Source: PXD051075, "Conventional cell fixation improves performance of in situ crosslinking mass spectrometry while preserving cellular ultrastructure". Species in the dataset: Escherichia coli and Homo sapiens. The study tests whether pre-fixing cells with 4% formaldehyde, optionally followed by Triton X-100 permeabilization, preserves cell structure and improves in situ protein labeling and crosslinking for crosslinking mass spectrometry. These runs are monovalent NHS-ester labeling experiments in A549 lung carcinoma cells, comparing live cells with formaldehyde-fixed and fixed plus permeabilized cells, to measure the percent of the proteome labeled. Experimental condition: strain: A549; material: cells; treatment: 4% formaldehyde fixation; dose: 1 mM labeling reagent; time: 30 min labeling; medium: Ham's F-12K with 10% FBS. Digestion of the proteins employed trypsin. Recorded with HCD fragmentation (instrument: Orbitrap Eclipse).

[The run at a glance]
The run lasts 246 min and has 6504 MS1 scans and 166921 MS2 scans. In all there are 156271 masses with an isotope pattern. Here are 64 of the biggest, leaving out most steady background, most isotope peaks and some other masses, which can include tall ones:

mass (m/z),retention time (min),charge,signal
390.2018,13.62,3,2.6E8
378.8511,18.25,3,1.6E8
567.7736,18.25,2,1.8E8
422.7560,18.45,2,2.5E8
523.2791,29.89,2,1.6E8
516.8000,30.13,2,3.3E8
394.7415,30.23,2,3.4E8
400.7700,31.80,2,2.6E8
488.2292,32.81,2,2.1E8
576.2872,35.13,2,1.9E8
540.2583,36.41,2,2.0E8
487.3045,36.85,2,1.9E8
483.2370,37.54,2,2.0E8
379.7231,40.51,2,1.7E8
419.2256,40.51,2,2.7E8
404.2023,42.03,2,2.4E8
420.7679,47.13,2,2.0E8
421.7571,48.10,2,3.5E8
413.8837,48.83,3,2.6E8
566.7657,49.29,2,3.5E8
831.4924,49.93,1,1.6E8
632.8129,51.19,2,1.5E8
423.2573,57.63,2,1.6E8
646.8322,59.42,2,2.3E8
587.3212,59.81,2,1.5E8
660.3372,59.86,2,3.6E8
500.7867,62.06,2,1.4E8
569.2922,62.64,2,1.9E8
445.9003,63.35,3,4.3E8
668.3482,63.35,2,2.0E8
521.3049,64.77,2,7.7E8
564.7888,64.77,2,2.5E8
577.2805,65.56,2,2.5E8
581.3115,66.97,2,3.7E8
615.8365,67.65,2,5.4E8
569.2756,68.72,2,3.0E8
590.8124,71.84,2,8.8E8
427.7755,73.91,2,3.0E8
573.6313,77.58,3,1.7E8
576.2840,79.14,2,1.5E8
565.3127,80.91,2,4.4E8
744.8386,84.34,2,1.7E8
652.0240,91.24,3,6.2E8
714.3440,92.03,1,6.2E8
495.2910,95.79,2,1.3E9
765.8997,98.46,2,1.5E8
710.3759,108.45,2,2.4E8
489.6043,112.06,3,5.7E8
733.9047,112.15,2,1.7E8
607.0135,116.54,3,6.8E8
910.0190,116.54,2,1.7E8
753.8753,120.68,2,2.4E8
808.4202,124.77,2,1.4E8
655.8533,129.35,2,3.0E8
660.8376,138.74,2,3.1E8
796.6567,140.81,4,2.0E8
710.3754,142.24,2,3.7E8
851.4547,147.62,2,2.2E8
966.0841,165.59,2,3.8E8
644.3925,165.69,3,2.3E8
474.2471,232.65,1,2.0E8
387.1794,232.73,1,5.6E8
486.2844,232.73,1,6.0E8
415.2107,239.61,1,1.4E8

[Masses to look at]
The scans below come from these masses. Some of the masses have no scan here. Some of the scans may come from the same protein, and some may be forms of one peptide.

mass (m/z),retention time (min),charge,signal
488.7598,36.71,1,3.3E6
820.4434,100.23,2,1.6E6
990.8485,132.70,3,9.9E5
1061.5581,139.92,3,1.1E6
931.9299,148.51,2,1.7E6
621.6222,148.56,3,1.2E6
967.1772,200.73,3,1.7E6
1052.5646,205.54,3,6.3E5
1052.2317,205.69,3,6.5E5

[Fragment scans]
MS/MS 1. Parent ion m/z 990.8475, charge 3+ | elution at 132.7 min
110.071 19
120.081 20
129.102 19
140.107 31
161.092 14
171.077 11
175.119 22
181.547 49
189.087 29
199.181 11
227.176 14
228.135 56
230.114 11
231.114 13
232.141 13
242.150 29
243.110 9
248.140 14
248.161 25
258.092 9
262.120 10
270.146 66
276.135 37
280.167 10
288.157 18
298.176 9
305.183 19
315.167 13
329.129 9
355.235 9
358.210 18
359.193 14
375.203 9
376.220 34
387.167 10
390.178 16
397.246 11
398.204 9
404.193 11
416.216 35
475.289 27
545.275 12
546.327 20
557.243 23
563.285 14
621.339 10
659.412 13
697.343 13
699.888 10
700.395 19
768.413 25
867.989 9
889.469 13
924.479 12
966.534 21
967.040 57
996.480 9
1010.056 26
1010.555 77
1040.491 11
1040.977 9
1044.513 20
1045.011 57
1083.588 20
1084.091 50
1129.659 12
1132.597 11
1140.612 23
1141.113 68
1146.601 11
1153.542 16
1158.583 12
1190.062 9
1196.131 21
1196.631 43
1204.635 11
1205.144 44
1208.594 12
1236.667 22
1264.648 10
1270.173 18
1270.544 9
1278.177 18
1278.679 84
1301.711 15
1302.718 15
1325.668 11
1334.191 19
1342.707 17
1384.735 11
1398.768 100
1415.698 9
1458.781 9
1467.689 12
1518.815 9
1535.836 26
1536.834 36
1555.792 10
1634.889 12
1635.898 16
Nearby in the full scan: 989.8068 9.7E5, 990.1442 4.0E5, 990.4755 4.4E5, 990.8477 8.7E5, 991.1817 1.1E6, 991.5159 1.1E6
Proposed sequence: TSVQFQNFSPTVVHPGDLQTQLAVQTK
Probability: 0.99
Peak assignments: 248.16 (y(2)); 376.22 (y(3)); 475.29 (y(4)); 546.33 (y(5)); 659.41 (y(6)); 1129.66 (y(10)); 1301.71 (y(12)); 1398.77 (y(13)); 699.89 (y(13) 2+); 1535.84 (y(14)); 768.41 (y(14) 2+); 1634.89 (y(15)); 966.53 (y(18) 2+); 1010.06 (y(19) 2+); 1083.59 (y(20) 2+); 1140.61 (y(21) 2+); 1204.64 (y(22) 2+); 1278.18 (y(23) 2+); 189.09 (b(2)); 288.16 (b(3)); 416.22 (b(4)); 563.29 (b(5)); 129.10 (y(1)-H2O); 358.21 (y(3)-H2O); 359.19 (y(3)-NH3); 1196.13 (y(22)-NH3 2+); 171.08 (b(2)-H2O); 270.15 (b(3)-H2O); 398.20 (b(4)-H2O); 545.28 (b(5)-H2O); 161.09 (a(2)); 280.17 (int(PTV-H2O)); 298.18 (int(PTV)); 315.17 (int(SVQ)); 375.20 (int(VQF)); 390.18 (int(FQN)); 397.25 (int(PTVV)); 404.19 (int(QFQ)); 110.07 (immonium H); 120.08 (immonium F); 1084.09 (y(20) 2+ iso1); 1196.63 (y(22)-NH3 2+ iso1); 1302.72 (y(12) iso1); 1536.83 (y(14) iso1); 1635.90 (y(15) iso1)

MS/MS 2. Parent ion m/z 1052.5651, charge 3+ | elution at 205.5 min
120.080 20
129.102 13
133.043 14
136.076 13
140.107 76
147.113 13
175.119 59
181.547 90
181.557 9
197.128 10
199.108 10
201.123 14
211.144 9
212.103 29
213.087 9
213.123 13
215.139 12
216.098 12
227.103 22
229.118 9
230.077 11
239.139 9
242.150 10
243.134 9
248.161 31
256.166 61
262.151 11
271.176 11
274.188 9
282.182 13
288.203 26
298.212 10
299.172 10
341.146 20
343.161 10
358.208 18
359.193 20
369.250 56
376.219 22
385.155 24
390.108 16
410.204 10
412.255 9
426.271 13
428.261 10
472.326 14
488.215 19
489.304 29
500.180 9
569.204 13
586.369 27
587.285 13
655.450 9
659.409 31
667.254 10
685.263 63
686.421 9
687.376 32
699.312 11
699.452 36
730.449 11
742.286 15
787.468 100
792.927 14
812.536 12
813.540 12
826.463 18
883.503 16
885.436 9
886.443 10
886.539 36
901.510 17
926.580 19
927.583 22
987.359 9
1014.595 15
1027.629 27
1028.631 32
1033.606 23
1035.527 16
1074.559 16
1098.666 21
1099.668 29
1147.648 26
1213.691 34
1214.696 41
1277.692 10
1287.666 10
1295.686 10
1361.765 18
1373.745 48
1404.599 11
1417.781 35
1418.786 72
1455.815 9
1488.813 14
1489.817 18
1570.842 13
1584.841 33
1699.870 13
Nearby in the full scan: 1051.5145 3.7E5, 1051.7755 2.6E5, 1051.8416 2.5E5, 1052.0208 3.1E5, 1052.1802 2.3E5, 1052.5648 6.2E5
Proposed sequence: AK(prop)LLGFGSALLDNVDPNPENFVGAGIIQTK via the M+1 peak
Probability: 0.90
Peak assignments: 147.11 (y(1)); 248.16 (y(2)); 376.22 (y(3)); 489.30 (y(4)); 659.41 (y(6)); 730.45 (y(7)); 787.47 (y(8)); 886.54 (y(9)); 1033.61 (y(10)); 1147.65 (y(11)); 1373.75 (y(13)); 687.38 (y(13) 2+); 1584.84 (y(15)); 792.93 (y(15) 2+); 1699.87 (y(16)); 256.17 (b(2)); 369.25 (b(3)); 686.42 (b(6)); 901.51 (b(9)); 1014.60 (b(10)); 1455.82 (b(14)); 1570.84 (b(15)); 129.10 (y(1)-H2O); 358.21 (y(3)-H2O); 359.19 (y(3)-NH3); 239.14 (b(2)-NH3); 883.50 (b(9)-H2O); 216.10 (int(GSA)); 242.15 (int(AGI)); 298.21 (int(ALL)); 299.17 (int(GAGI)); 341.15 (int(NPE)); 343.16 (int(LDN)); 412.26 (int(GIIQ)); 488.22 (int(PENF)); 587.29 (int(PENFV)); 699.31 (int(PNPENF)); 120.08 (immonium F)

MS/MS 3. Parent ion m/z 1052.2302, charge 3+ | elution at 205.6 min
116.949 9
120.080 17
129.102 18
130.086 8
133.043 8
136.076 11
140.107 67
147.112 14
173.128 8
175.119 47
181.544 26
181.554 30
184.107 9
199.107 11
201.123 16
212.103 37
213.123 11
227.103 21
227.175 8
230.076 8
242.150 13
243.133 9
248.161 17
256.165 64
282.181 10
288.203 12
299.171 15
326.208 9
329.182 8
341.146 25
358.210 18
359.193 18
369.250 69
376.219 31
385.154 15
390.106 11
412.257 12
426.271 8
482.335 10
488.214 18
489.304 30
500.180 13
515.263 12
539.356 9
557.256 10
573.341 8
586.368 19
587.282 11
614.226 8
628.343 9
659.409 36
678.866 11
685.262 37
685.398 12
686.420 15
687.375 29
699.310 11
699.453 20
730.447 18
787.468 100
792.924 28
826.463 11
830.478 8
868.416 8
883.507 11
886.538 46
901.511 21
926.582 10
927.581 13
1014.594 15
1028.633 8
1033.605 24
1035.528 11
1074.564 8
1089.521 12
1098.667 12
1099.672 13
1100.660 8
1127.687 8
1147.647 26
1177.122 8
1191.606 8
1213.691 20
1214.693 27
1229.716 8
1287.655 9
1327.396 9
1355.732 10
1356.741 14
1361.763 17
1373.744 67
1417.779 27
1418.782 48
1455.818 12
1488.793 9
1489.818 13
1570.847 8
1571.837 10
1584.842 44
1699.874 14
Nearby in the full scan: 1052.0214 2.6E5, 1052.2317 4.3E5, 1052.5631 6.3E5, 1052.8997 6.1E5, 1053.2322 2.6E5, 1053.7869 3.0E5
Proposed sequence: AK(prop)LLGFGSALLDNVDPNPENFVGAGIIQTK
Probability: 0.90
Peak assignments: 147.11 (y(1)); 248.16 (y(2)); 376.22 (y(3)); 489.30 (y(4)); 659.41 (y(6)); 730.45 (y(7)); 787.47 (y(8)); 886.54 (y(9)); 1033.61 (y(10)); 1147.65 (y(11)); 1373.74 (y(13)); 687.38 (y(13) 2+); 1584.84 (y(15)); 792.92 (y(15) 2+); 1699.87 (y(16)); 256.17 (b(2)); 369.25 (b(3)); 482.34 (b(4)); 539.36 (b(5)); 686.42 (b(6)); 830.48 (b(8)); 901.51 (b(9)); 1014.59 (b(10)); 1127.69 (b(11)); 1356.74 (b(13)); 1455.82 (b(14)); 1570.85 (b(15)); 129.10 (y(1)-H2O); 130.09 (y(1)-NH3); 358.21 (y(3)-H2O); 359.19 (y(3)-NH3); 1355.73 (y(13)-H2O); 678.87 (y(13)-NH3 2+); 883.51 (b(9)-H2O); 184.11 (int(PN-CO)); 199.11 (int(PE-CO)); 212.10 (int(PN)); 227.10 (int(PE)); 227.18 (int(LL)); 230.08 (int(DN)); 242.15 (int(IQ)); 299.17 (int(GAGI)); 329.18 (int(GSAL)); 341.15 (int(NPE)); 412.26 (int(GIIQ)); 488.21 (int(PENF)); 587.28 (int(PENFV)); 699.31 (int(PNPENF)); 120.08 (immonium F)

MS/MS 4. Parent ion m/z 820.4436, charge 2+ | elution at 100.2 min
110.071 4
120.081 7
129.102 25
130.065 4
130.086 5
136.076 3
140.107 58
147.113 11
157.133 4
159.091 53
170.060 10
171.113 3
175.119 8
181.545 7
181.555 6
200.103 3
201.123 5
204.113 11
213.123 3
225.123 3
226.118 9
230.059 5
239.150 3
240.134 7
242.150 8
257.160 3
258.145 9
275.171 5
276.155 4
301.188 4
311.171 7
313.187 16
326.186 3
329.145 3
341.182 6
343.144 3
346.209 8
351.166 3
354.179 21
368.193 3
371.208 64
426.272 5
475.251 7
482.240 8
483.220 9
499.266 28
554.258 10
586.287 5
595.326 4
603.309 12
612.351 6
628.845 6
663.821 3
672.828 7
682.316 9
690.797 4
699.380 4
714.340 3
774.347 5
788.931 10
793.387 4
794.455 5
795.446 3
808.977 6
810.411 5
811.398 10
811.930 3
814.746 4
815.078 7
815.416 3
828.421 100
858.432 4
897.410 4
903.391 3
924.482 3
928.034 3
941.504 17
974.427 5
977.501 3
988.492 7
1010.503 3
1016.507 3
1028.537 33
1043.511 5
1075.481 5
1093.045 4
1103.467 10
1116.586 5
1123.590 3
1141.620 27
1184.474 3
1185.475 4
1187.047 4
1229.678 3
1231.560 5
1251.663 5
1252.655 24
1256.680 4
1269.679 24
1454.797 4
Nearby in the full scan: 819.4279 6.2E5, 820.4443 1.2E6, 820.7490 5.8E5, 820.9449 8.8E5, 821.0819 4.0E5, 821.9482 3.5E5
Proposed sequence: WK(prop)QLSLPQQEAQK
Probability: 0.90
Peak assignments: 147.11 (y(1)); 275.17 (y(2)); 346.21 (y(3)); 475.25 (y(4)); 603.31 (y(5)); 828.42 (y(7)); 941.50 (y(8)); 1028.54 (y(9)); 1141.62 (y(10)); 1269.68 (y(11)); 371.21 (b(2)); 499.27 (b(3)); 612.35 (b(4)); 699.38 (b(5)); 129.10 (y(1)-H2O); 130.09 (y(1)-NH3); 257.16 (y(2)-H2O); 258.15 (y(2)-NH3); 586.29 (y(5)-NH3); 714.34 (y(6)-NH3); 810.41 (y(7)-H2O); 811.40 (y(7)-NH3); 924.48 (y(8)-NH3); 1251.66 (y(11)-H2O); 1252.66 (y(11)-NH3); 354.18 (b(2)-NH3); 482.24 (b(3)-NH3); 595.33 (b(4)-NH3); 794.46 (b(6)-H2O); 795.45 (b(6)-NH3); 811.93 (precursor-NH3 2+); 200.10 (int(AQ)); 201.12 (int(LS)); 226.12 (int(PQ)); 242.15 (int(QL)); 313.19 (int(K(prop)Q)); 329.15 (int(QEA)); 426.27 (int(K(prop)QL)); 483.22 (int(PQQE)); 554.26 (int(PQQEA)); 682.32 (int(PQQEAQ)); 159.09 (immonium W)

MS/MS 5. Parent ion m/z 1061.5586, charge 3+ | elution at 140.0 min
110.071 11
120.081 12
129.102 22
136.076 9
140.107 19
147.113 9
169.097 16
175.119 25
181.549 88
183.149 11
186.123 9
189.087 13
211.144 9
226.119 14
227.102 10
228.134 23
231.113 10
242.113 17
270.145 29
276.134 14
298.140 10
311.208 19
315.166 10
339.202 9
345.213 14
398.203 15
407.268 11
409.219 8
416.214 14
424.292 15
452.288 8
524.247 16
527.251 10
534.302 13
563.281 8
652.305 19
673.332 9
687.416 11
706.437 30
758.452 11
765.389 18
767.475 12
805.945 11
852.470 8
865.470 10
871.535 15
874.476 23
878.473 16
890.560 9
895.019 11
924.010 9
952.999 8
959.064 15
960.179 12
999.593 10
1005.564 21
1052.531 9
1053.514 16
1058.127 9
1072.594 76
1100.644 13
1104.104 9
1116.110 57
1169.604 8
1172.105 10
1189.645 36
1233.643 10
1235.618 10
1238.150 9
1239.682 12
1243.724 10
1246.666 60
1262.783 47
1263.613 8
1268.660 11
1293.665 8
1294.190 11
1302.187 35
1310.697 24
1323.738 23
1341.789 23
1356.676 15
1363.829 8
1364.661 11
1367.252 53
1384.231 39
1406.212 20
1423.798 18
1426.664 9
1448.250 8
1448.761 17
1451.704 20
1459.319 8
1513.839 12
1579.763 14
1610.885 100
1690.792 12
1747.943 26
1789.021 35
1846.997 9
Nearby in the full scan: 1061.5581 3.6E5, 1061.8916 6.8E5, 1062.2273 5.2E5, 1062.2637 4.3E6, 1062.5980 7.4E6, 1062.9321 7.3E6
Proposed sequence: unknown

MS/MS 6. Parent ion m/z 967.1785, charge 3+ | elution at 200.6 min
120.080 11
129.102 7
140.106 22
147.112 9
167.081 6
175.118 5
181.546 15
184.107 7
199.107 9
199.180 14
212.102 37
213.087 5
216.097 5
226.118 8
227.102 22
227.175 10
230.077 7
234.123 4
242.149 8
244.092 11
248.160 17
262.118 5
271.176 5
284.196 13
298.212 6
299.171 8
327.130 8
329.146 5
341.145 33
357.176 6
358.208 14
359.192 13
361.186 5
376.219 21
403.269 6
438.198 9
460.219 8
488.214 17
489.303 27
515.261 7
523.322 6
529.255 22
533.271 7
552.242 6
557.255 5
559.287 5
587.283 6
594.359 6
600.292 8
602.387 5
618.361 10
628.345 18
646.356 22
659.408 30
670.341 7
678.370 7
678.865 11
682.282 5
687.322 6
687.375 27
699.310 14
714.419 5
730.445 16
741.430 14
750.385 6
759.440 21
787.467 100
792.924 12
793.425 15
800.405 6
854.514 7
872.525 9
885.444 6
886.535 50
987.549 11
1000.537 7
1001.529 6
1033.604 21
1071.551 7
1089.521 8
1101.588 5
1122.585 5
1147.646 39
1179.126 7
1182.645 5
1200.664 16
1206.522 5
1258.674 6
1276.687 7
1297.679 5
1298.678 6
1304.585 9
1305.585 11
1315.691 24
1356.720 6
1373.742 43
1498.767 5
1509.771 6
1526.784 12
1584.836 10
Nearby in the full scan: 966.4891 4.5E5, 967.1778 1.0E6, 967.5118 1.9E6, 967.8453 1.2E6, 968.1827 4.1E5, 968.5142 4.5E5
Against scan 3, this peptide measures about 255.16 Da lighter. Recurring here: that scan's y(8), y(9), y(10), y(11), y(13), y(13) 2+, y(15) and y(15) 2+. Moved by the same mass: scan 3's b(4) to 227.18 (b(2) here), b(5) to 284.20 (b(3) here), b(9) to 646.36 (b(7) here), b(10) to 759.44 (b(8) here), b(11) to 872.53 (b(9) here).
Proposed sequence: LLGFGSALLDNVDPNPENFVGAGIIQTK
Probability: 0.99
Peak assignments: 147.11 (y(1)); 248.16 (y(2)); 376.22 (y(3)); 489.30 (y(4)); 602.39 (y(5)); 659.41 (y(6)); 730.45 (y(7)); 787.47 (y(8)); 886.54 (y(9)); 1033.60 (y(10)); 1147.65 (y(11)); 1276.69 (y(12)); 1373.74 (y(13)); 687.38 (y(13) 2+); 1584.84 (y(15)); 792.92 (y(15) 2+); 227.18 (b(2)); 284.20 (b(3)); 646.36 (b(7)); 759.44 (b(8)); 872.53 (b(9)); 987.55 (b(10)); 1101.59 (b(11)); 1200.66 (b(12)); 1315.69 (b(13)); 1526.78 (b(15)); 129.10 (y(1)-H2O); 358.21 (y(3)-H2O); 359.19 (y(3)-NH3); 1258.67 (y(12)-H2O); 1356.72 (y(13)-NH3); 678.37 (y(13)-H2O 2+); 678.87 (y(13)-NH3 2+); 628.35 (b(7)-H2O); 741.43 (b(8)-H2O); 854.51 (b(9)-H2O); 1182.65 (b(12)-H2O); 1297.68 (b(13)-H2O); 1509.77 (b(15)-NH3); 199.18 (a(2)); 618.36 (a(7)); 184.11 (int(PN-CO)); 199.11 (int(PE-CO)); 212.10 (int(PN)); 213.09 (int(DP)); 216.10 (int(GSA)); 227.10 (int(PE)); 230.08 (int(DN)); 234.12 (int(NF-CO)); 242.15 (int(IQ)); 244.09 (int(EN)); 262.12 (int(NF)); 298.21 (int(ALL)); 299.17 (int(GAGI)); 327.13 (int(DPN)); 329.15 (int(DNV)); 341.15 (int(NPE)); 361.19 (int(NFV)); 438.20 (int(PNPE)); 488.21 (int(PENF)); 552.24 (int(PNPEN)); 587.28 (int(PENFV)); 699.31 (int(PNPENF)); 120.08 (immonium F); 793.43 (y(15) 2+ iso1); 1298.68 (b(13)-H2O iso1)

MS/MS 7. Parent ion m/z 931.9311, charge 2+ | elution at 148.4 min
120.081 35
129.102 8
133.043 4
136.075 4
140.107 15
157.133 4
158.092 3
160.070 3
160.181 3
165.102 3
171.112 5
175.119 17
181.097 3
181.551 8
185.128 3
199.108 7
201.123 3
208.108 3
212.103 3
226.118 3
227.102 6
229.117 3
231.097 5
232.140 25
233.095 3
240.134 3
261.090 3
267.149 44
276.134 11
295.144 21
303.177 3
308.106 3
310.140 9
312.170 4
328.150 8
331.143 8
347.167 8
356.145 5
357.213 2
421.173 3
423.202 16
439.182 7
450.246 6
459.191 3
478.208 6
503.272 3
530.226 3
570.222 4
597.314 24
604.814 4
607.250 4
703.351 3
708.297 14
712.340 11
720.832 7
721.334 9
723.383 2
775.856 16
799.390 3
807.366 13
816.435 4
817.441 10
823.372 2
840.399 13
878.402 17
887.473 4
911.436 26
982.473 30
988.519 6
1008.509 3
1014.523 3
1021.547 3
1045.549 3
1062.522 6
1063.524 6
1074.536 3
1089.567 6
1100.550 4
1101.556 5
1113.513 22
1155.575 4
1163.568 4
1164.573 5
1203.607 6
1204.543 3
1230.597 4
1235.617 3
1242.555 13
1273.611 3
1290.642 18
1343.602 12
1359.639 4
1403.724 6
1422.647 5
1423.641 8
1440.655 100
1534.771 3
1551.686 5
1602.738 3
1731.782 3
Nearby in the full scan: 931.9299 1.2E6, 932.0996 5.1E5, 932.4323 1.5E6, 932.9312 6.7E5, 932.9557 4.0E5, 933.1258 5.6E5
Proposed sequence: FFQPTEMAAQDFFQR
Probability: 0.99
Peak assignments: 175.12 (y(1)); 303.18 (y(2)); 450.25 (y(3)); 597.31 (y(4)); 712.34 (y(5)); 840.40 (y(6)); 911.44 (y(7)); 982.47 (y(8)); 1113.51 (y(9)); 1242.56 (y(10)); 1343.60 (y(11)); 1440.66 (y(12)); 720.83 (y(12) 2+); 295.14 (b(2)); 423.20 (b(3)); 158.09 (y(1)-NH3); 823.37 (y(6)-NH3); 1422.65 (y(12)-H2O); 1423.64 (y(12)-NH3); 1551.69 (y(13)-NH3); 775.86 (y(13)-H2O 2+); 267.15 (a(2)); 171.11 (int(PT-CO)); 181.10 (int(PT-H2O)); 199.11 (int(PT)); 226.12 (int(QP)); 231.10 (int(TE)); 233.10 (int(EM-CO)); 261.09 (int(EM)); 276.13 (int(FQ)); 310.14 (int(PTE-H2O)); 328.15 (int(PTE)); 459.19 (int(PTEM)); 530.23 (int(PTEMA)); 120.08 (immonium F); 721.33 (y(12) 2+ iso1)

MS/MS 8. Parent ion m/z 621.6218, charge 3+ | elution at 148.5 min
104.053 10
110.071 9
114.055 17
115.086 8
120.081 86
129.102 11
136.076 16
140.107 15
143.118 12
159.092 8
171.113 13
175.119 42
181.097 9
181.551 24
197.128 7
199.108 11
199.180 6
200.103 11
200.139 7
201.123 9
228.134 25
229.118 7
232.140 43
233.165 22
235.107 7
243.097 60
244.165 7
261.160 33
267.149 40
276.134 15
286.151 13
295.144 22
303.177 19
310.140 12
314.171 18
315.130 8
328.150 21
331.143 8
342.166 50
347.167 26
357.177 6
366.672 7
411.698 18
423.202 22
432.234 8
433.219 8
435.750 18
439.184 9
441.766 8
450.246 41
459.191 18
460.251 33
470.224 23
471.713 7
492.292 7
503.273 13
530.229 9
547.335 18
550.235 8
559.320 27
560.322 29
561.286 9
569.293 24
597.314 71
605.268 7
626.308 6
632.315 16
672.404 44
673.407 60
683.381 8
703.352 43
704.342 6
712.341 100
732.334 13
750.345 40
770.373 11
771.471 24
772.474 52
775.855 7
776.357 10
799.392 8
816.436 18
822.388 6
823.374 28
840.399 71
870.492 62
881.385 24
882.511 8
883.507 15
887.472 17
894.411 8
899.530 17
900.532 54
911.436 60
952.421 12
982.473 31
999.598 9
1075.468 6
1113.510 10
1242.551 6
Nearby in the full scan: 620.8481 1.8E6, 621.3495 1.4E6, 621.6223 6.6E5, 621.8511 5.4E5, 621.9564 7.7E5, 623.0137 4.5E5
Same neutral mass as scan 7, at another charge and at about the same time. Shared peaks include that scan's y(3), y(4), y(5), y(6), y(7), y(8), y(9) and y(10).
Proposed sequence: FFQPTEMAAQDFFQR
Probability: 0.99
Peak assignments: 175.12 (y(1)); 303.18 (y(2)); 450.25 (y(3)); 597.31 (y(4)); 712.34 (y(5)); 840.40 (y(6)); 911.44 (y(7)); 982.47 (y(8)); 1113.51 (y(9)); 1242.55 (y(10)); 295.14 (b(2)); 423.20 (b(3)); 750.35 (b(6)); 881.39 (b(7)); 952.42 (b(8)); 286.15 (y(2)-NH3); 432.23 (y(3)-H2O); 433.22 (y(3)-NH3); 822.39 (y(6)-H2O); 823.37 (y(6)-NH3); 411.70 (y(6)-H2O 2+); 894.41 (y(7)-NH3); 775.86 (y(13)-H2O 2+); 732.33 (b(6)-H2O); 267.15 (a(2)); 310.14 (int(PTE-H2O)); 315.13 (int(AQD)); 328.15 (int(PTE)); 459.19 (int(PTEM)); 530.23 (int(PTEMA)); 104.05 (immonium M); 120.08 (immonium F); 776.36 (y(13)-H2O 2+ iso1)

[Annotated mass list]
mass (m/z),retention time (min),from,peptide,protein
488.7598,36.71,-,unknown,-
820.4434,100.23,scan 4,WK(prop)QLSLPQQEAQK,AP2A1
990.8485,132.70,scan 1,TSVQFQNFSPTVVHPGDLQTQLAVQTK,AP2A1
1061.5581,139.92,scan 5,unknown,-
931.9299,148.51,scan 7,FFQPTEMAAQDFFQR,AP2A1
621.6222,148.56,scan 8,FFQPTEMAAQDFFQR,AP2A1
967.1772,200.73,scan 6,LLGFGSALLDNVDPNPENFVGAGIIQTK,AP2A1
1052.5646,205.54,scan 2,AK(prop)LLGFGSALLDNVDPNPENFVGAGIIQTK via the M+1 peak,AP2A1
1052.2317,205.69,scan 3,AK(prop)LLGFGSALLDNVDPNPENFVGAGIIQTK,AP2A1

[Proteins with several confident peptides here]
- Scans 1, 2, 3, 4, 6, 7 and 8: 5 peptides of AP-2 complex subunit alpha-1 (AP2A1, O95782). These scans cover residues 784-810, 864-891 and 906-935 of its 977 residues.